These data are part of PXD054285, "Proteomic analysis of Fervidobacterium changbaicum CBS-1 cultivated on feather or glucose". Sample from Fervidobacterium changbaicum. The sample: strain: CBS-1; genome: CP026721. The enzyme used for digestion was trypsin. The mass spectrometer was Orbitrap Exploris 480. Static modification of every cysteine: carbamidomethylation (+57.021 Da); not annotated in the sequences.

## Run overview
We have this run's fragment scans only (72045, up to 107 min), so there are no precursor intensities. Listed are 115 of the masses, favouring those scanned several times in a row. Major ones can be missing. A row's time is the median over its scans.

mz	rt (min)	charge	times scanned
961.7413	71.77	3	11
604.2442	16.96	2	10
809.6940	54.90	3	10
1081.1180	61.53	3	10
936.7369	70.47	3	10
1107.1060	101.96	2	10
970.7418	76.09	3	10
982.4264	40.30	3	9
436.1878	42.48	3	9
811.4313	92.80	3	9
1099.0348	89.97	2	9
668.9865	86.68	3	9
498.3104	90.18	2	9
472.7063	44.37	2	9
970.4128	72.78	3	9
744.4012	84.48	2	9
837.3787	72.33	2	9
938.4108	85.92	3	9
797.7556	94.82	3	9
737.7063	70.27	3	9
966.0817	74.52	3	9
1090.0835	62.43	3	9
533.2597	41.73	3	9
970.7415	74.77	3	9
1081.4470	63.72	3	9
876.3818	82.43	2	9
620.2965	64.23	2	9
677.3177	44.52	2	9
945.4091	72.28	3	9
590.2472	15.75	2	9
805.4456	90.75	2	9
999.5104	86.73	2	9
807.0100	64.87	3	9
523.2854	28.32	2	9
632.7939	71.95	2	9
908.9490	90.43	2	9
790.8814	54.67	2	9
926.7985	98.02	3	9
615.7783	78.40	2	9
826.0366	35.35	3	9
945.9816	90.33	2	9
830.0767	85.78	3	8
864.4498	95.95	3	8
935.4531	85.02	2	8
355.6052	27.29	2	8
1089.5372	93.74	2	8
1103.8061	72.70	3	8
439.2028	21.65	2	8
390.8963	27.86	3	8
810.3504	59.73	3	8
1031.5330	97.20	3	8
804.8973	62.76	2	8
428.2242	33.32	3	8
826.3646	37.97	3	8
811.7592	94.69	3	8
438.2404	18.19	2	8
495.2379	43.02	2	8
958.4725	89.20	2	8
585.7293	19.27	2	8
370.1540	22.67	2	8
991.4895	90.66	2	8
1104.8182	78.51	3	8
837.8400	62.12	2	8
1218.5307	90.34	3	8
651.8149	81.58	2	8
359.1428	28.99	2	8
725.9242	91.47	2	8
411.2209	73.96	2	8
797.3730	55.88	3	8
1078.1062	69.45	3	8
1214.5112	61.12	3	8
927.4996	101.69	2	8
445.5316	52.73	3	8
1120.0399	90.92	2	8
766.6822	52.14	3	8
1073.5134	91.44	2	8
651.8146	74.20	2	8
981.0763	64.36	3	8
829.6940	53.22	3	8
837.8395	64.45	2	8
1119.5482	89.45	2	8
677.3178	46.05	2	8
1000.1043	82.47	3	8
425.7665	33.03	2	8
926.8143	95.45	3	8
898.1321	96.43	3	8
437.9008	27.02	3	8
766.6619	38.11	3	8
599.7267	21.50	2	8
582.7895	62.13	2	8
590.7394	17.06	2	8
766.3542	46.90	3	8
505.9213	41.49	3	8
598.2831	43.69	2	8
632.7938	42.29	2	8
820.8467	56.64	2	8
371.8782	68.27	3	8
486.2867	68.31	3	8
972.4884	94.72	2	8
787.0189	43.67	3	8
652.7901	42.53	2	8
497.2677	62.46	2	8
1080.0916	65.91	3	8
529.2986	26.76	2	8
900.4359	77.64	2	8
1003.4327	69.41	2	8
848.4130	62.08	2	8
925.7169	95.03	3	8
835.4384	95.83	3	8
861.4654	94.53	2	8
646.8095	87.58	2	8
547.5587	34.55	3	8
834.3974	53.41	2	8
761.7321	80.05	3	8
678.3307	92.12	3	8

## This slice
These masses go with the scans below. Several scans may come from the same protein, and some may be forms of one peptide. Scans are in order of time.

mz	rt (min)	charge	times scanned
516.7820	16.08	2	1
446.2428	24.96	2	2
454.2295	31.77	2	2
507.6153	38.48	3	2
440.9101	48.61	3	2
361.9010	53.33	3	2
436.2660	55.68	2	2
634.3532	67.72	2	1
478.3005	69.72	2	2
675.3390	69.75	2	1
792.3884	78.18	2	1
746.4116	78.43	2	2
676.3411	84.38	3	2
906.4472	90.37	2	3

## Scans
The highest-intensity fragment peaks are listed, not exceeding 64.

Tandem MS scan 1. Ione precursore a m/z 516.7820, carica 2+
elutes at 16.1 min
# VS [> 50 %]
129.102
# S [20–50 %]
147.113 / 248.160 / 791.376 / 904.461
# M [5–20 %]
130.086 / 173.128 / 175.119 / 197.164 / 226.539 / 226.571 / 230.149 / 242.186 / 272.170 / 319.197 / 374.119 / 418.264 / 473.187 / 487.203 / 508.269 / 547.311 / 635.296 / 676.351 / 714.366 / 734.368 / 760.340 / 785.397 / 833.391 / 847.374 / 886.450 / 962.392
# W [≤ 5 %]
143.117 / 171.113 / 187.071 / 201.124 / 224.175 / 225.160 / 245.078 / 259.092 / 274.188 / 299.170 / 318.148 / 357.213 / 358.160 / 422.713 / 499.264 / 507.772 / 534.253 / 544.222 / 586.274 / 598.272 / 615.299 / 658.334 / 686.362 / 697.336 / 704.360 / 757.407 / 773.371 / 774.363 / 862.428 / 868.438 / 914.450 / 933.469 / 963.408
Fragment assignments: {"y1+": 147.113, "y2+": 248.160, "y3+": 319.197, "y4+": 418.264, "y5+": 547.311, "y6+": 676.351, "y7+": 791.376, "y8+": 904.461, "b2+": 242.186, "b3+": 357.213, "b5+": 615.299, "b6+": 714.366, "b7+": 785.397, "b8+": 886.450, "y1-H2O+": 129.102, "y1-NH3+": 130.086, "y2-H2O+": 230.149, "y4-NH3++": 201.124, "y6-H2O+": 658.334, "y7-H2O+": 773.371, "b2-H2O+": 224.175, "b2-NH3+": 225.160, "b5-NH3+": 598.272, "b6-NH3+": 697.336, "b8-H2O+": 868.438, "a7+": 757.407, "precursor-H2O++": 507.772, "precursor-NH3++": 508.269, "int VA-CO": 143.117, "int VA": 171.113, "int DE": 245.078, "int EE": 259.092, "int LDE": 358.160, "int DEE": 374.119, "int DEEV": 473.187, "int LDEE": 487.203}
Peptide candidates:
* KLDEEVATK (firm, 99%)

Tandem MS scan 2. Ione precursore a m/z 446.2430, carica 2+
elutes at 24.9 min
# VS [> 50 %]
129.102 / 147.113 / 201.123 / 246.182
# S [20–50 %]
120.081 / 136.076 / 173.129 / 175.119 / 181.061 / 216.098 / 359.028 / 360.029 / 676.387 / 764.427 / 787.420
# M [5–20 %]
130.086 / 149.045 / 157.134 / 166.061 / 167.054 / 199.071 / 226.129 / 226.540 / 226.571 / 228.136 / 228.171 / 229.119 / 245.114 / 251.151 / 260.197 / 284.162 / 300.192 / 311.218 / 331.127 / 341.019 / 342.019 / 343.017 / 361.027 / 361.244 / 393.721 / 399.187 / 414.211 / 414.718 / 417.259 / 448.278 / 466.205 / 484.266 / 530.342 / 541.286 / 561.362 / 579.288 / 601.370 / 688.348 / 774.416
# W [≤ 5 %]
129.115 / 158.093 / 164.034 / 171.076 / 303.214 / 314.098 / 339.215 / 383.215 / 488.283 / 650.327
Fragment assignments: {"y1+": 147.113, "y2+": 260.197, "y3+": 361.244, "y4+": 448.278, "y5+": 561.362, "y6+": 676.387, "b2+": 216.098, "b3+": 331.127, "y1-H2O+": 129.102, "y1-NH3+": 130.086, "y7-NH3+": 787.420, "y7-H2O++": 393.721, "b2-NH3+": 199.071, "b3-NH3+": 314.098}
Peptide candidates:
* SQDLSTLK (firm, 99%)

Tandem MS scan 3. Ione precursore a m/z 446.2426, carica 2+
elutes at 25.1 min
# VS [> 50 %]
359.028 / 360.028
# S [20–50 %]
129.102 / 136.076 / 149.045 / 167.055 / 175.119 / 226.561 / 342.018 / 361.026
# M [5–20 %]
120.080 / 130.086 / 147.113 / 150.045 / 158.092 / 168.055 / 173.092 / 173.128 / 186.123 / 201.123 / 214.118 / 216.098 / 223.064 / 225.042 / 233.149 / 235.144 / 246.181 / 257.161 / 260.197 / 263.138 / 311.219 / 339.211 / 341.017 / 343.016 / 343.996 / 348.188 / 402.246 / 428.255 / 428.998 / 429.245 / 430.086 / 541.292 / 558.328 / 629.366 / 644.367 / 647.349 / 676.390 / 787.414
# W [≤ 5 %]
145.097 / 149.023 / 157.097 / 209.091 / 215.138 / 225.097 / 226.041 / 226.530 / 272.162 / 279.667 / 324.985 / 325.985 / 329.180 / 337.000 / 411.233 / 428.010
Same precursor as scan 2 and at about the same time. Recurring here: that scan's b2+, y1+, y2+ and y6+.
Fragment assignments: {"y1+": 147.113, "y2+": 260.197, "y6+": 676.390, "b2+": 216.098, "y1-H2O+": 129.102, "y1-NH3+": 130.086, "y7-NH3+": 787.414}
Peptide candidates:
* SQDLSTLK (good, 90%)

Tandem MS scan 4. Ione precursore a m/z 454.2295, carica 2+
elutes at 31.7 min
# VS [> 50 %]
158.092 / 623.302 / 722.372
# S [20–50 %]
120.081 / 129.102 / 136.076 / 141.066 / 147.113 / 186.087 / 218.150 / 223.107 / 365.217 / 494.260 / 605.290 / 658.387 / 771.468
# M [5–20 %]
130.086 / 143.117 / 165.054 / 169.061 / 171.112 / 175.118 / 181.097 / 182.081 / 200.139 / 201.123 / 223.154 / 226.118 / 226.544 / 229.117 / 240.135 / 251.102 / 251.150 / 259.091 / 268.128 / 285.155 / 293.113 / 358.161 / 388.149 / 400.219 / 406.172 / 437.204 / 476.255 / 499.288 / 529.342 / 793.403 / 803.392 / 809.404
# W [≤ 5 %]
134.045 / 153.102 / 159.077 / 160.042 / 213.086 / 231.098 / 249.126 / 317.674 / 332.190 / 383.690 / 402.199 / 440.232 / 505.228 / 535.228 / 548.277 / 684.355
Fragment assignments: {"y1+": 147.113, "y2+": 218.150, "y3+": 365.217, "y4+": 494.260, "y5+": 623.302, "y6+": 722.372, "y7+": 793.403, "b2+": 186.087, "b3+": 285.155, "y1-H2O+": 129.102, "y1-NH3+": 130.086, "y2-H2O+": 200.139, "y2-NH3+": 201.123, "y4-H2O+": 476.255, "y5-H2O+": 605.290, "b2-NH3+": 169.061, "b3-NH3+": 268.128, "a2+": 158.092, "int AV-CO": 143.117, "int AV": 171.112, "int VE": 229.117, "int EE-CO": 231.098, "int EE": 259.091, "int VEE": 358.161, "int VEEF": 505.228, "imm F": 120.081}
Peptide candidates:
* NAVEEFAK (firm, 99%)

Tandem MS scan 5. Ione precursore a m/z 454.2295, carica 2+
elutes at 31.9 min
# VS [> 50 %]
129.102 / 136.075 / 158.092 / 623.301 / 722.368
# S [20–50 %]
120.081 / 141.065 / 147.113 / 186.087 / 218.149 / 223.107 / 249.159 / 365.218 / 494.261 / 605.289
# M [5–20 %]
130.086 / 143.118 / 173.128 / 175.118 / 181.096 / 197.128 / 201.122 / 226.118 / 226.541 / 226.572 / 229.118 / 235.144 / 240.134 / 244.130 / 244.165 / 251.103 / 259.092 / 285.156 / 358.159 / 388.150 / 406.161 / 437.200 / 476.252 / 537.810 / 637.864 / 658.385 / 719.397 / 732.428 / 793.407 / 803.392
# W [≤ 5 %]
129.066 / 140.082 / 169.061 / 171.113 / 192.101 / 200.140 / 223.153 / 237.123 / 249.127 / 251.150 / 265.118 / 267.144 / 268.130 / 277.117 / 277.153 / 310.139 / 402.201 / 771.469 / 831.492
Same precursor as scan 4 and at about the same time. The peaks in common include scan 4's b3+, y1+, y2+, y3+, y4+, y5+, y6+ and y7+.
Fragment assignments: {"y1+": 147.113, "y2+": 218.149, "y3+": 365.218, "y4+": 494.261, "y5+": 623.301, "y6+": 722.368, "y7+": 793.407, "b2+": 186.087, "b3+": 285.156, "y1-H2O+": 129.102, "y1-NH3+": 130.086, "y2-H2O+": 200.140, "y2-NH3+": 201.122, "y4-H2O+": 476.252, "y5-H2O+": 605.289, "b2-NH3+": 169.061, "b3-H2O+": 267.144, "b3-NH3+": 268.130, "a2+": 158.092, "int AV-CO": 143.118, "int AV": 171.113, "int VE": 229.118, "int EE": 259.092, "int EF": 277.117, "int VEE": 358.159, "int EEF-H2O": 388.150, "int EEF": 406.161, "imm F": 120.081}
Peptide candidates:
* NAVEEFAK (firm, 99%)

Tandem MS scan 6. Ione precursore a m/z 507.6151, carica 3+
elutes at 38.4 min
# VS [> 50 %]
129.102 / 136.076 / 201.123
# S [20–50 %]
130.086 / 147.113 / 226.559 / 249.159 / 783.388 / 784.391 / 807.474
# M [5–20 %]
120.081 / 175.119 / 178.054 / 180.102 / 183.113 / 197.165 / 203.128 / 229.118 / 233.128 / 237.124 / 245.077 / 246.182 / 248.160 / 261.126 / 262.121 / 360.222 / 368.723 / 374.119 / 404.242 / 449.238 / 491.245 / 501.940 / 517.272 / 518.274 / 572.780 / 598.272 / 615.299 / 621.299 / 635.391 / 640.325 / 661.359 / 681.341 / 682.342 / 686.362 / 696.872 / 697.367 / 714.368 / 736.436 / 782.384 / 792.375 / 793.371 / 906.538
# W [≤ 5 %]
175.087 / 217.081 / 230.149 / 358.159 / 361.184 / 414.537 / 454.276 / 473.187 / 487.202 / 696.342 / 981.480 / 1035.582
Against scan 1, this peptide measures about 488.27 Da heavier. The peaks in common include that scan's b5+, b6+ and y1+. Moved by the same mass: that scan's y2+ to 736.436 (y6+ here), y3+ to 807.474 (y7+ here), y4+ to 906.538 (y8+ here), y5+ to 1035.582 (y9+ here).
Fragment assignments: {"y1+": 147.113, "y2+": 246.182, "y3+": 360.222, "y5+": 635.391, "y6+": 736.436, "y6++": 368.723, "y7+": 807.474, "y7++": 404.242, "y8+": 906.538, "y9+": 1035.582, "y11++": 640.325, "y12++": 696.872, "b5+": 615.299, "b6+": 714.368, "y1-H2O+": 129.102, "y1-NH3+": 130.086, "b5-NH3+": 598.272, "precursor-NH3+++": 501.940, "int LDE": 358.159, "int DEE": 374.119, "int DEEV": 473.187, "int LDEE": 487.202, "imm F": 120.081}
Peptide candidates:
* KLDEEVATKFNVK (firm, 99%)

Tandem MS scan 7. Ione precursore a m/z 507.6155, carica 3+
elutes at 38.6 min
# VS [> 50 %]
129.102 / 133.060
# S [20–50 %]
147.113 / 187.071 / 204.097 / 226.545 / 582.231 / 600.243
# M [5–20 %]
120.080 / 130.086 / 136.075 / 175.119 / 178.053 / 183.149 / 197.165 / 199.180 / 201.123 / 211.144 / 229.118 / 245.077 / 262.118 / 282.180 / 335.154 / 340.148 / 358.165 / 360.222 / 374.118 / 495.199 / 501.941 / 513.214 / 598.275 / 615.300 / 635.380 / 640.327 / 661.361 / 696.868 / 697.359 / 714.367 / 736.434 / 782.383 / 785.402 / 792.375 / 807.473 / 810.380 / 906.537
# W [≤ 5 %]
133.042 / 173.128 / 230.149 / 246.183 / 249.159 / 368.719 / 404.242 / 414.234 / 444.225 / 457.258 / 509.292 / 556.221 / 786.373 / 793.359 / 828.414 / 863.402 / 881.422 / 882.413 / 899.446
Same precursor as scan 6 and at about the same time. Shared peaks include that scan's y5+, y6+, y6++, y7+, y7++, y8+, y11++ and y12++.
Fragment assignments: {"y1+": 147.113, "y2+": 246.183, "y3+": 360.222, "y5+": 635.380, "y6+": 736.434, "y6++": 368.719, "y7+": 807.473, "y7++": 404.242, "y8+": 906.537, "y11++": 640.327, "y12++": 696.868, "b5+": 615.300, "b6+": 714.367, "b7+": 785.402, "y1-H2O+": 129.102, "y1-NH3+": 130.086, "y9-H2O++": 509.292, "b5-NH3+": 598.275, "precursor-NH3+++": 501.941, "int DEE": 374.118, "imm F": 120.080}
Peptide candidates:
* KLDEEVATKFNVK (firm, 99%)

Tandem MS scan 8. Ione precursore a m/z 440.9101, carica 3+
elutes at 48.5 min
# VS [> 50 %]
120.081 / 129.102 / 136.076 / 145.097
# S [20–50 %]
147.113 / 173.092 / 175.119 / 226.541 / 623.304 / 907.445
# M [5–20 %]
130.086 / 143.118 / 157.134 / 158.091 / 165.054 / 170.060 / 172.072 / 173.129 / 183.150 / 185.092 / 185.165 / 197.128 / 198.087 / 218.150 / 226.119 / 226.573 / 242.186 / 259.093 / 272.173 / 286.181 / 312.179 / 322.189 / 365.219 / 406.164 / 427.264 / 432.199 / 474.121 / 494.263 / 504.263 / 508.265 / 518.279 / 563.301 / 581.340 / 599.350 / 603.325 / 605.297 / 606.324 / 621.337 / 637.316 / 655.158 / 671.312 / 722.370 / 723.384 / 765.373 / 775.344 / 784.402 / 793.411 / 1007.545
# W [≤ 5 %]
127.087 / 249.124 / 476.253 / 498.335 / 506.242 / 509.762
Relative to scan 4, this peptide measures about 413.26 Da heavier. Recurring here: scan 4's y1+, y2+, y3+, y4+, y5+, y6+ and y7+. Moved by the same mass: scan 4's b2+ to 599.350 (b6+ here).
Fragment assignments: {"y1+": 147.113, "y2+": 218.150, "y3+": 365.219, "y4+": 494.263, "y5+": 623.304, "y6+": 722.370, "y7+": 793.411, "y8+": 907.445, "y9++": 518.279, "b2+": 173.092, "b3+": 286.181, "b6+": 599.350, "y1-H2O+": 129.102, "y1-NH3+": 130.086, "y4-H2O+": 476.253, "y5-H2O+": 605.297, "y9-NH3++": 509.762, "b6-H2O+": 581.340, "a2+": 145.097, "int LK": 242.186, "int EE": 259.093, "int EEF": 406.164, "int ALKN": 427.264, "imm F": 120.081}
Peptide candidates:
* TALKNAVEEFAK (firm, 99%)

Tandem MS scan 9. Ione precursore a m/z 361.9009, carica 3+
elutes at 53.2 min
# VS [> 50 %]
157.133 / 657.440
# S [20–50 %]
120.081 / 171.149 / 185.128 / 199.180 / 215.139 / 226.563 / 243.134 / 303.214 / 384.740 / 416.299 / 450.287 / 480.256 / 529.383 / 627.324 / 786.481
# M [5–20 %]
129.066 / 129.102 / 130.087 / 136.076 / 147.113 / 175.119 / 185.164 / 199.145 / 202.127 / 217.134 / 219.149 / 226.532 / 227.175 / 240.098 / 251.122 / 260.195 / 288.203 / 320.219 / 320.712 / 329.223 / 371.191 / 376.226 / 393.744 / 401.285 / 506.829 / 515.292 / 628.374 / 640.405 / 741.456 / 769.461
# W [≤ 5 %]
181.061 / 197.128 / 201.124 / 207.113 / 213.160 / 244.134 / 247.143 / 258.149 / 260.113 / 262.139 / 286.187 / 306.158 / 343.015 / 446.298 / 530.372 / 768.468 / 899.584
Fragment assignments: {"y1+": 147.113, "y2+": 303.214, "y3+": 416.299, "y4+": 529.383, "y5+": 657.440, "y5++": 329.223, "y6+": 786.481, "y6++": 393.744, "y7++": 450.287, "y8++": 506.829, "b2+": 185.128, "y1-H2O+": 129.102, "y1-NH3+": 130.087, "y2-NH3+": 286.187, "y5-NH3++": 320.712, "y6-H2O+": 768.468, "y6-NH3+": 769.461, "y6-H2O++": 384.740, "a2+": 157.133, "int LL-CO": 199.180, "int LE-CO": 215.139, "int LL": 227.175, "int LE": 243.134, "int LEQ": 371.191}
Peptide candidates:
* ALLEQIIRK (firm, 99%)

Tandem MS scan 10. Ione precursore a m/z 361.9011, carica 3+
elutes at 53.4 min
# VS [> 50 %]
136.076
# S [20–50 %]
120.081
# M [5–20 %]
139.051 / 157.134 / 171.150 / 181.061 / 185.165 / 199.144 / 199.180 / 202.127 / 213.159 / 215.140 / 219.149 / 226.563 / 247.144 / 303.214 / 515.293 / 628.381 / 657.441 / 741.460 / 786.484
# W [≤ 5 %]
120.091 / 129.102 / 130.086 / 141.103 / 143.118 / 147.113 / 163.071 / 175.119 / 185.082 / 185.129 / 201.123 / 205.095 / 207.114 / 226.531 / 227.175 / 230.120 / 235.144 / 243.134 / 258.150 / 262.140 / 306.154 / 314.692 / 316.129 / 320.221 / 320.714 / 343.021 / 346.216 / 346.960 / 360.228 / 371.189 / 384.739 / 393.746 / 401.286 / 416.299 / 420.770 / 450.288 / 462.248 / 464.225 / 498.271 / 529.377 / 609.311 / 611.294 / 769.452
The same precursor as scan 9 and at about the same time. The peaks in common include that scan's y1+, y2+, y3+, y4+, y5+, y6+, y6++ and y7++.
Fragment assignments: {"y1+": 147.113, "y2+": 303.214, "y3+": 416.299, "y4+": 529.377, "y5+": 657.441, "y6+": 786.484, "y6++": 393.746, "y7++": 450.288, "b2+": 185.129, "y1-H2O+": 129.102, "y1-NH3+": 130.086, "y5-NH3++": 320.714, "y6-NH3+": 769.452, "y6-H2O++": 384.739, "a2+": 157.134}
Peptide candidates:
* ALLEQIIRK (firm, 99%)

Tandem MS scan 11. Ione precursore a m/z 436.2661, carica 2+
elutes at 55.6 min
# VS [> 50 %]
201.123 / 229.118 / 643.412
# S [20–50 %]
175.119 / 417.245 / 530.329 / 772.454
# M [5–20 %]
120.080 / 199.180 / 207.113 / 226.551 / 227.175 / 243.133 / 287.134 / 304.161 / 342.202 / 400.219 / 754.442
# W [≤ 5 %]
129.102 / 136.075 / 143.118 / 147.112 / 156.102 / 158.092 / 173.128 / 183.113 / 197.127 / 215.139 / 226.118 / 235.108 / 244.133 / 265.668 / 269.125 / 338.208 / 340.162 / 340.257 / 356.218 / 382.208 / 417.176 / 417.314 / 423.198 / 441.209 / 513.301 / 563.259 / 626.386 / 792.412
Fragment assignments: {"y1+": 175.119, "y2+": 304.161, "y3+": 417.245, "y4+": 530.329, "y4++": 265.668, "y5+": 643.412, "y6+": 772.454, "b2+": 229.118, "b3+": 342.202, "y1-NH3+": 158.092, "y2-NH3+": 287.134, "y3-NH3+": 400.219, "y4-NH3+": 513.301, "y5-NH3+": 626.386, "y6-H2O+": 754.442, "a2+": 201.123, "int LL-CO": 199.180, "int EL-CO": 215.139, "int LL": 227.175, "int EL": 243.133, "int ELL-H2O": 338.208, "int LLI": 340.257, "int ELL": 356.218}
Peptide candidates:
* VELLIER (firm, 99%)

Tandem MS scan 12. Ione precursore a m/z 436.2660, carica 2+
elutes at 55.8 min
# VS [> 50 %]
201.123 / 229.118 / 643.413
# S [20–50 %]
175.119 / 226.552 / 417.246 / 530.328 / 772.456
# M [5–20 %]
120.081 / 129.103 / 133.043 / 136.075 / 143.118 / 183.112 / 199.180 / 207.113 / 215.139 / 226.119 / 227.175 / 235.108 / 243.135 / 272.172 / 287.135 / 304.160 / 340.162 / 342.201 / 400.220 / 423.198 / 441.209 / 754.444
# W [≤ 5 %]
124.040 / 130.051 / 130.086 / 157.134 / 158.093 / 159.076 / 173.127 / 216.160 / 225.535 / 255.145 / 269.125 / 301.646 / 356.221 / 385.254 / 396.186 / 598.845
Same precursor as scan 11 and at about the same time. Recurring here: that scan's b2+, b3+, y1+, y2+, y3+, y4+, y5+ and y6+.
Fragment assignments: {"y1+": 175.119, "y2+": 304.160, "y3+": 417.246, "y4+": 530.328, "y5+": 643.413, "y6+": 772.456, "b2+": 229.118, "b3+": 342.201, "y1-NH3+": 158.093, "y2-NH3+": 287.135, "y3-NH3+": 400.220, "y6-H2O+": 754.444, "a2+": 201.123, "int LL-CO": 199.180, "int EL-CO": 215.139, "int LL": 227.175, "int EL": 243.135}
Peptide candidates:
* VELLIER (firm, 99%)

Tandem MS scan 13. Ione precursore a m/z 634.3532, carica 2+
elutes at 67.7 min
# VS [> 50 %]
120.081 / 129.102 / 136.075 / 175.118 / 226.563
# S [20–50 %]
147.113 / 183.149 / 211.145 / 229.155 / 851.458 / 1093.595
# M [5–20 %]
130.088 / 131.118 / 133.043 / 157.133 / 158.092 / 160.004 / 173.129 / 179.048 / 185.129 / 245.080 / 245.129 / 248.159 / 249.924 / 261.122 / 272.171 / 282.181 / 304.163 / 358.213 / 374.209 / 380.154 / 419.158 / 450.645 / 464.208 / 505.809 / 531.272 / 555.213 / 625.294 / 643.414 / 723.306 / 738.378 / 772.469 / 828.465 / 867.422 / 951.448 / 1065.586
Against scan 11, the neutral mass is about 396.17 Da heavier. The peaks in common include scan 11's y1+, y2+, y5+ and y6+. Shifted by that mass: scan 11's b2+ to 625.294 (b5+ here), b3+ to 738.378 (b6+ here).
Fragment assignments: {"y1+": 175.118, "y2+": 304.163, "y5+": 643.414, "y6+": 772.469, "b5+": 625.294, "b6+": 738.378, "b7+": 851.458, "b9+": 1093.595, "y1-NH3+": 158.092, "y8-NH3++": 505.809, "b3-NH3+": 380.154}
Peptide candidates:
* (-17.03)-QERVELLIER (firm, 99%)

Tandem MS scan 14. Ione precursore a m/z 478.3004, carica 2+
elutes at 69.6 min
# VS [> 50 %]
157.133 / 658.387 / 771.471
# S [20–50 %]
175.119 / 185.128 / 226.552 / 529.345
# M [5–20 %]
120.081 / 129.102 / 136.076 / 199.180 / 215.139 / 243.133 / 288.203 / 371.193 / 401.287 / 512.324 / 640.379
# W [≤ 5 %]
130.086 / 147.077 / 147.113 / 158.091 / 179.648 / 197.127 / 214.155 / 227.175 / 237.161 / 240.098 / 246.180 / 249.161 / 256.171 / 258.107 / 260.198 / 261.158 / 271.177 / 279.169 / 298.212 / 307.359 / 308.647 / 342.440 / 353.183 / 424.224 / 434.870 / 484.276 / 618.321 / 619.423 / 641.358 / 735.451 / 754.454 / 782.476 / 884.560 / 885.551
Against scan 9, the neutral mass is about 128.09 Da lighter. Recurring here: that scan's b2+. Moved by the same mass: scan 9's y2+ to 175.119 (y1+ here), y3+ to 288.203 (y2+ here), y4+ to 401.287 (y3+ here), y5+ to 529.345 (y4+ here), y6+ to 658.387 (y5+ here).
Fragment assignments: {"y1+": 175.119, "y2+": 288.203, "y3+": 401.287, "y4+": 529.345, "y5+": 658.387, "y6+": 771.471, "y7+": 884.560, "b2+": 185.128, "b3+": 298.212, "y1-NH3+": 158.091, "y2-NH3+": 271.177, "y4-NH3+": 512.324, "y5-H2O+": 640.379, "y5-NH3+": 641.358, "a2+": 157.133, "int LL-CO": 199.180, "int LE-CO": 215.139, "int LL": 227.175, "int EQ-H2O": 240.098, "int LE": 243.133, "int EQ": 258.107, "int LEQ-H2O": 353.183, "int LEQ": 371.193, "int LLEQ": 484.276}
Peptide candidates:
* ALLEQIIR (firm, 99%)

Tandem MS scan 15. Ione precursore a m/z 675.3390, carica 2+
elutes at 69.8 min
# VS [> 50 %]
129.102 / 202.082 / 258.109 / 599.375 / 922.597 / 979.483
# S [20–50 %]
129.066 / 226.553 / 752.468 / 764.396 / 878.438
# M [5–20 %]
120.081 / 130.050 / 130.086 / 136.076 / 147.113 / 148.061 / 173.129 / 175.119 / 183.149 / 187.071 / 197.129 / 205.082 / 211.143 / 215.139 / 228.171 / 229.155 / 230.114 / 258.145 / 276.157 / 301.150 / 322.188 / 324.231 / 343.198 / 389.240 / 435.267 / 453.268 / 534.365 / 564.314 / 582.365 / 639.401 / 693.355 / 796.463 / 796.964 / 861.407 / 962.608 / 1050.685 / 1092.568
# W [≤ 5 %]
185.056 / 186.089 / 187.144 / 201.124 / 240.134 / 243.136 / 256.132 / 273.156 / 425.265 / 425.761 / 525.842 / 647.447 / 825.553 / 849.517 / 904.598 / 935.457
Fragment assignments: {"y1+": 175.119, "y2+": 322.188, "y3+": 435.267, "y4+": 564.314, "y5+": 693.355, "y6+": 764.396, "y7+": 878.438, "y8+": 979.483, "y9+": 1092.568, "b2+": 129.066, "b3+": 258.109, "y7-NH3+": 861.407, "a3+": 230.114, "imm F": 120.081}
Peptide candidates:
* AGEITNAEELFR (firm, 99%)

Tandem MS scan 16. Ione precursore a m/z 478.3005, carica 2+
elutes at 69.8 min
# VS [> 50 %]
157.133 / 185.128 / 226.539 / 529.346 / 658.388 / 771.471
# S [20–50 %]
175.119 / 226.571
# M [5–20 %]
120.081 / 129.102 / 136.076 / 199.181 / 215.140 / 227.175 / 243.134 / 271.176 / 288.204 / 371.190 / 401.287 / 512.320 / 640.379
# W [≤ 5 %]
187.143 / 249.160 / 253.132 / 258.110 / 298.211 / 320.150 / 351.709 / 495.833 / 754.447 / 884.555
Same precursor as scan 14 and at about the same time. The peaks in common include scan 14's b3+, y1+, y2+, y3+, y4+, y5+, y6+ and y7+.
Fragment assignments: {"y1+": 175.119, "y2+": 288.204, "y3+": 401.287, "y4+": 529.346, "y5+": 658.388, "y6+": 771.471, "y7+": 884.555, "b2+": 185.128, "b3+": 298.211, "y2-NH3+": 271.176, "y4-NH3+": 512.320, "y5-H2O+": 640.379, "y6-NH3+": 754.447, "a2+": 157.133, "int LL-CO": 199.181, "int LE-CO": 215.140, "int LL": 227.175, "int LE": 243.134, "int EQ": 258.110, "int LEQ": 371.190}
Peptide candidates:
* ALLEQIIR (firm, 99%)

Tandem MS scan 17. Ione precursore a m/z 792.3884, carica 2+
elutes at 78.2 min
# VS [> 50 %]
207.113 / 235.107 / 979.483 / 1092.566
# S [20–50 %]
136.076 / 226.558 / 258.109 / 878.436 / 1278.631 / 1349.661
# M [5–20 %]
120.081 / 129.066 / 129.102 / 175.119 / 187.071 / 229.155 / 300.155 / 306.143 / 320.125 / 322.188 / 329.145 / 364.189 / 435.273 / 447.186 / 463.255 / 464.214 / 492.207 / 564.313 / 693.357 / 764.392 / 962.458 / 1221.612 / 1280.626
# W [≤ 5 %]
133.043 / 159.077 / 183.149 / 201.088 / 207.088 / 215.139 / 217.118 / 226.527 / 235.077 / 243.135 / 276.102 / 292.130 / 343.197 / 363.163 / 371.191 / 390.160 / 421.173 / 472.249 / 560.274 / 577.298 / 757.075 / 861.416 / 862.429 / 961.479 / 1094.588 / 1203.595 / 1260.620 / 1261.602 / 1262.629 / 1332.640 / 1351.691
Relative to scan 15, this peptide measures about 234.10 Da heavier. The peaks in common include scan 15's y2+, y3+, y4+, y5+, y6+, y7+, y8+ and y9+. Shifted by that mass: scan 15's b2+ to 363.163 (b4+ here), b3+ to 492.207 (b5+ here).
Fragment assignments: {"y1+": 175.119, "y2+": 322.188, "y3+": 435.273, "y4+": 564.313, "y5+": 693.357, "y6+": 764.392, "y7+": 878.436, "y8+": 979.483, "y9+": 1092.566, "y10+": 1221.612, "y11+": 1278.631, "y12+": 1349.661, "b2+": 235.107, "b3+": 306.143, "b4+": 363.163, "b5+": 492.207, "y7-NH3+": 861.416, "y8-H2O+": 961.479, "y8-NH3+": 962.458, "y10-H2O+": 1203.595, "y11-H2O+": 1260.620, "y11-NH3+": 1261.602, "y12-NH3+": 1332.640, "a2+": 207.113, "a5+": 464.214, "int AG": 129.066, "int GE-CO": 159.077, "int GE": 187.071, "int AE": 201.088, "int IT": 215.139, "int EI": 243.135, "int AGE": 258.109, "int YAG": 292.130, "int GEI": 300.155, "int AGEI": 371.191, "int YAGE": 421.173, "imm F": 120.081, "imm Y": 136.076}
Peptide candidates:
* AYAGEITNAEELFR (firm, 99%)

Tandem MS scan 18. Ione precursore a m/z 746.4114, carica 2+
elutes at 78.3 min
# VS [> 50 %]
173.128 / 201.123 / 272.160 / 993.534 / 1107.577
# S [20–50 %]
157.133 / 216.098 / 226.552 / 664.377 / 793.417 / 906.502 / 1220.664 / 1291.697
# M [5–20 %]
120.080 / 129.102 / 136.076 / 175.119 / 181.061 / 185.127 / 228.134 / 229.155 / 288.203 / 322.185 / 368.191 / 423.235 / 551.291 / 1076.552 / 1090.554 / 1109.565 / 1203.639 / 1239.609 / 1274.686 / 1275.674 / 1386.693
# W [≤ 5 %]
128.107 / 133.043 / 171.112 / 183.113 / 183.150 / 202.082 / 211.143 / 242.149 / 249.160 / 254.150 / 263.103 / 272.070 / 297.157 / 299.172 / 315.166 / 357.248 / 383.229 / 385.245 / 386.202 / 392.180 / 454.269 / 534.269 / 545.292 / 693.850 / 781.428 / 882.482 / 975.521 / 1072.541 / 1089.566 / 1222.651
Fragment assignments: {"y1+": 175.119, "y2+": 322.185, "y3+": 423.235, "y4+": 551.291, "y5+": 664.377, "y6+": 793.417, "y7+": 906.502, "y8+": 993.534, "y9+": 1107.577, "y10+": 1220.664, "y11+": 1291.697, "b2+": 201.123, "b3+": 272.160, "b4+": 385.245, "y4-NH3+": 534.269, "y8-H2O+": 975.521, "y9-H2O+": 1089.566, "y9-NH3+": 1090.554, "y9-H2O++": 545.292, "y10-NH3+": 1203.639, "b2-H2O+": 183.113, "b3-H2O+": 254.150, "a2+": 173.128, "a4+": 357.248, "int AL-CO": 157.133, "int VA": 171.112, "int AL": 185.127, "int NS": 202.082, "int LN": 228.134, "int LQ": 242.149, "int LNS-H2O": 297.157, "int ALN": 299.172, "int LNS": 315.166, "int ALNS": 386.202, "imm F": 120.080}
Peptide candidates:
* TVALNSLELQTFR (firm, 99%)
Likely co-fragmented peptide: SQLYDFVFYGHTHQLDIR (3+), giving b2+ 216.098, y2+ 288.203, y6+ 781.428, y7+ 882.482, y9+ 1076.552, y11+ 1386.693

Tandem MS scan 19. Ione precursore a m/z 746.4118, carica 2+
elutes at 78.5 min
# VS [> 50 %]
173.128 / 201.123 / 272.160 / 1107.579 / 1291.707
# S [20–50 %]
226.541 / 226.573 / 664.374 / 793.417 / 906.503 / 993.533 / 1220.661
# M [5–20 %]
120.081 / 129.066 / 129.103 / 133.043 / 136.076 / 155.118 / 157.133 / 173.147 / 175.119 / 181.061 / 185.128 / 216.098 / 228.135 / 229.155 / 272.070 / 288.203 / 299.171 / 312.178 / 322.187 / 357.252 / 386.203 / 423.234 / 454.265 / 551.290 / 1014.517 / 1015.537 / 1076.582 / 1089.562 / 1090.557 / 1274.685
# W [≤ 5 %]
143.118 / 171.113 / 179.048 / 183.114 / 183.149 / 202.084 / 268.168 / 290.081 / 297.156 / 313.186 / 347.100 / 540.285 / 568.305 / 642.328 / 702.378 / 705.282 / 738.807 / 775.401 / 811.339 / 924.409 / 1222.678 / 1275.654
The same precursor as scan 18 and at about the same time. Shared peaks include that scan's y4+, y5+, y6+, y7+, y8+, y9+, y10+ and y11+.
Fragment assignments: {"y1+": 175.119, "y2+": 322.187, "y3+": 423.234, "y4+": 551.290, "y5+": 664.374, "y6+": 793.417, "y7+": 906.503, "y8+": 993.533, "y9+": 1107.579, "y10+": 1220.661, "y11+": 1291.707, "b2+": 201.123, "b3+": 272.160, "y6-H2O+": 775.401, "y9-H2O+": 1089.562, "y9-NH3+": 1090.557, "b2-H2O+": 183.114, "b6-H2O+": 568.305, "a2+": 173.128, "int VA-CO": 143.118, "int AL-CO": 157.133, "int VA": 171.113, "int AL": 185.128, "int NS": 202.084, "int LN": 228.135, "int ALN": 299.171, "int ALNS": 386.203, "imm F": 120.081}
Peptide candidates:
* TVALNSLELQTFR (firm, 99%)

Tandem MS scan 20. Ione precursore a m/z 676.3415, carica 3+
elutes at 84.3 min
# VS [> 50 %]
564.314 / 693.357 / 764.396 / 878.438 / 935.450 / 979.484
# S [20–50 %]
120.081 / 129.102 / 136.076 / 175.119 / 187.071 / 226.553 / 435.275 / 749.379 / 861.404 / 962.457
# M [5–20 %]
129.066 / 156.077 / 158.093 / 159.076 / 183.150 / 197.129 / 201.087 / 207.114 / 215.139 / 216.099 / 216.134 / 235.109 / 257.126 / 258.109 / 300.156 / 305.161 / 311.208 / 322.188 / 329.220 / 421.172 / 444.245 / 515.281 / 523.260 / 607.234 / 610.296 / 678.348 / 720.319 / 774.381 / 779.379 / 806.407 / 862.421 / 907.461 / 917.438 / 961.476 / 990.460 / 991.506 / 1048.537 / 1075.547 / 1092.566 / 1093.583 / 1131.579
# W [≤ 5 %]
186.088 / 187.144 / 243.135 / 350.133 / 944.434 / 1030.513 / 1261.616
Compared with scan 17, this peptide measures about 443.24 Da heavier. Shared peaks include scan 17's y2+, y3+, y4+, y5+, y6+, y7+, y8+ and y9+. Shifted by that mass: that scan's b2+ to 678.348 (b6+ here), b3+ to 749.379 (b7+ here), b4+ to 806.407 (b8+ here), b5+ to 935.450 (b9+ here).
Fragment assignments: {"y1+": 175.119, "y2+": 322.188, "y3+": 435.275, "y4+": 564.314, "y5+": 693.357, "y6+": 764.396, "y7+": 878.438, "y8+": 979.484, "y9+": 1092.566, "b2+": 216.134, "b3+": 329.220, "b4+": 444.245, "b5+": 515.281, "b6+": 678.348, "b7+": 749.379, "b8+": 806.407, "b9+": 935.450, "b10+": 1048.537, "y1-NH3+": 158.093, "y2-NH3+": 305.161, "y7-NH3+": 861.404, "y8-H2O+": 961.476, "y8-NH3+": 962.457, "y9-NH3+": 1075.547, "y11-NH3+": 1261.616, "b3-H2O+": 311.208, "b9-H2O+": 917.438, "b10-H2O+": 1030.513, "b11-H2O+": 1131.579, "int AG": 129.066, "int DA-CO": 159.076, "int NA": 186.088, "int DA": 187.071, "int IT-CO": 187.144, "int IT-H2O": 197.129, "int AE": 201.087, "int AY-CO": 207.114, "int IT": 215.139, "int TN": 216.099, "int AY": 235.109, "int EI": 243.135, "int AGE": 258.109, "int LDA": 300.156, "int DAY": 350.133, "int DAYA": 421.172, "imm F": 120.081, "imm Y": 136.076}
Peptide candidates:
* SKLDAYAGEITNAEELFR (firm, 99%)

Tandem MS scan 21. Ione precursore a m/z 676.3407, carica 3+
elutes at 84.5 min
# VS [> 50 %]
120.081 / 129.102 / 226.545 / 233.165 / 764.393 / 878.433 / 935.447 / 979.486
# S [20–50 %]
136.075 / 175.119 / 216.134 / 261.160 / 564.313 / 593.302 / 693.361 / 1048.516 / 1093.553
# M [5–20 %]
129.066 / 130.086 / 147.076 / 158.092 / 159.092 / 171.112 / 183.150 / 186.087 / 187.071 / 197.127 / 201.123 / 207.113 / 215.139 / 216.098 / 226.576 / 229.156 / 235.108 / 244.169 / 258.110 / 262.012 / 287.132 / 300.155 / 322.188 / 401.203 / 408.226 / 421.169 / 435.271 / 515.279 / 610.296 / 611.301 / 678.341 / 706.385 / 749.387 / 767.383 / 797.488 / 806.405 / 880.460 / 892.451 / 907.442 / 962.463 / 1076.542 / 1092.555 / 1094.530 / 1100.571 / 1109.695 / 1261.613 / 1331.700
Same precursor as scan 20 and at about the same time. Shared peaks include scan 20's y2+, y3+, y4+, y5+, y6+, y7+, y8+ and y9+.
Fragment assignments: {"y1+": 175.119, "y2+": 322.188, "y3+": 435.271, "y4+": 564.313, "y5+": 693.361, "y6+": 764.393, "y7+": 878.433, "y8+": 979.486, "y9+": 1092.555, "y10++": 611.301, "b2+": 216.134, "b5+": 515.279, "b6+": 678.341, "b7+": 749.387, "b8+": 806.405, "b9+": 935.447, "b10+": 1048.516, "y1-NH3+": 158.092, "y8-NH3+": 962.463, "y11-NH3+": 1261.613, "int AG": 129.066, "int NA": 186.087, "int DA": 187.071, "int IT-H2O": 197.127, "int AY-CO": 207.113, "int IT": 215.139, "int TN": 216.098, "int LF-CO": 233.165, "int AY": 235.108, "int AGE": 258.110, "int LF": 261.160, "int LDA": 300.155, "int GEIT": 401.203, "int DAYA": 421.169, "imm F": 120.081, "imm Y": 136.075}
Peptide candidates:
* SKLDAYAGEITNAEELFR (firm, 99%)

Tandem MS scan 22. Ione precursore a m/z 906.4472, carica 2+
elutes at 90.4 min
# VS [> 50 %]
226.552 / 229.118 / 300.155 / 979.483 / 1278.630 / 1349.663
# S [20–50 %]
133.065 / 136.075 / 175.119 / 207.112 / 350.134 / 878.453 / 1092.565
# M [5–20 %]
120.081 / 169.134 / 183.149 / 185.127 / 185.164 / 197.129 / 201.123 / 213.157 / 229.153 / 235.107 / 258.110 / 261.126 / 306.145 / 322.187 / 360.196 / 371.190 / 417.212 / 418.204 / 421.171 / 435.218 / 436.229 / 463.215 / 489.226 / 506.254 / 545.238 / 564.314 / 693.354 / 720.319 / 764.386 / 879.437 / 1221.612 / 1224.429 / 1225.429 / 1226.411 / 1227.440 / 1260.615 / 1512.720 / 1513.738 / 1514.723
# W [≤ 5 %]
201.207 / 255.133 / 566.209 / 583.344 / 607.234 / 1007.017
Against scan 21, this peptide measures about 215.12 Da lighter. Shared peaks include that scan's y1+, y2+, y4+, y5+, y6+, y8+ and y9+. Shifted by that mass: scan 21's b5+ to 300.155 (b3+ here), b6+ to 463.215 (b4+ here), b9+ to 720.319 (b7+ here).
Fragment assignments: {"y1+": 175.119, "y2+": 322.187, "y4+": 564.314, "y5+": 693.354, "y6+": 764.386, "y8+": 979.483, "y9+": 1092.565, "y10+": 1221.612, "y11+": 1278.630, "y12+": 1349.663, "y13+": 1512.720, "b2+": 229.118, "b3+": 300.155, "b4+": 463.215, "b7+": 720.319, "y11-H2O+": 1260.615, "a2+": 201.123, "int AY-CO": 207.112, "int AY": 235.107, "int AGE": 258.110, "int AYA": 306.145, "int DAY": 350.134, "int AGEI": 371.190, "int DAYA": 421.171, "imm F": 120.081, "imm Y": 136.075}
Peptide candidates:
* LDAYAGEITNAEELFR (firm, 99%)

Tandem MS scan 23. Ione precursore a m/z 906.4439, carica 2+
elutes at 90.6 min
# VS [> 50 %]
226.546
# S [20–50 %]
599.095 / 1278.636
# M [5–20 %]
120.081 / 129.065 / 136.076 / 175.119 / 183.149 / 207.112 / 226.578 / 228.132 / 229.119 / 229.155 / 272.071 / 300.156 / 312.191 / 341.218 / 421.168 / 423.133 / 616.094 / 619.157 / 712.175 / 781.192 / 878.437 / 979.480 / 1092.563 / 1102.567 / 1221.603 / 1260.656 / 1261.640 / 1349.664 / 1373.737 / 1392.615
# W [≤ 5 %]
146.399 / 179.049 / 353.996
Same precursor as scan 22 and at about the same time. Shared peaks include scan 22's b2+, b3+, y1+, y8+, y9+, y10+, y11+ and y12+.
Fragment assignments: {"y1+": 175.119, "y7+": 878.437, "y8+": 979.480, "y9+": 1092.563, "y10+": 1221.603, "y11+": 1278.636, "y12+": 1349.664, "b2+": 229.119, "b3+": 300.156, "imm F": 120.081, "imm Y": 136.076}
Peptide candidates:
* LDAYAGEITNAEELFR (firm, 99%)

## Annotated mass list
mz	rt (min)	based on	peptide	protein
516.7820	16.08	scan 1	KLDEEVATK	Carbohydrate ABC transporter permease (A0AAE5XDI3)
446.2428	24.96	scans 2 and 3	SQDLSTLK	Carbohydrate ABC transporter permease (A0AAE5XDI3)
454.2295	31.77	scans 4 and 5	NAVEEFAK	Carbohydrate ABC transporter permease (A0AAE5XDI3)
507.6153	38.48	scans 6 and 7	KLDEEVATKFNVK	Carbohydrate ABC transporter permease (A0AAE5XDI3)
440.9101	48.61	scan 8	TALKNAVEEFAK	Carbohydrate ABC transporter permease (A0AAE5XDI3)
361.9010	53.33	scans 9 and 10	ALLEQIIRK	Carbohydrate ABC transporter permease (A0AAE5XDI3)
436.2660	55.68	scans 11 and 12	VELLIER	Carbohydrate ABC transporter permease (A0AAE5XDI3)
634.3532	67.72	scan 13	(-17.03)-QERVELLIER	Carbohydrate ABC transporter permease (A0AAE5XDI3)
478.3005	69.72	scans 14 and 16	ALLEQIIR	Carbohydrate ABC transporter permease (A0AAE5XDI3)
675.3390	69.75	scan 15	AGEITNAEELFR	Carbohydrate ABC transporter permease (A0AAE5XDI3)
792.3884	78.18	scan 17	AYAGEITNAEELFR	Carbohydrate ABC transporter permease (A0AAE5XDI3)
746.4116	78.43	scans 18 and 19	TVALNSLELQTFR	Carbohydrate ABC transporter permease (A0AAE5XDI3)
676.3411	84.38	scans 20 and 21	SKLDAYAGEITNAEELFR	Carbohydrate ABC transporter permease (A0AAE5XDI3)
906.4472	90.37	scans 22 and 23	LDAYAGEITNAEELFR	Carbohydrate ABC transporter permease (A0AAE5XDI3)

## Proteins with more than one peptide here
- Scans 1, 2, 3, 4, 5, 6, 7, 8, 9, 10, 11, 12, 13, 14, 15, 16, 17, 18, 19, 20, 21, 22 and 23: 14 peptides of Carbohydrate ABC transporter permease (CBS1_09110, A0AAE5XDI3). These scans cover residues 298-307, 315-356 and 403-433 of its 716 residues.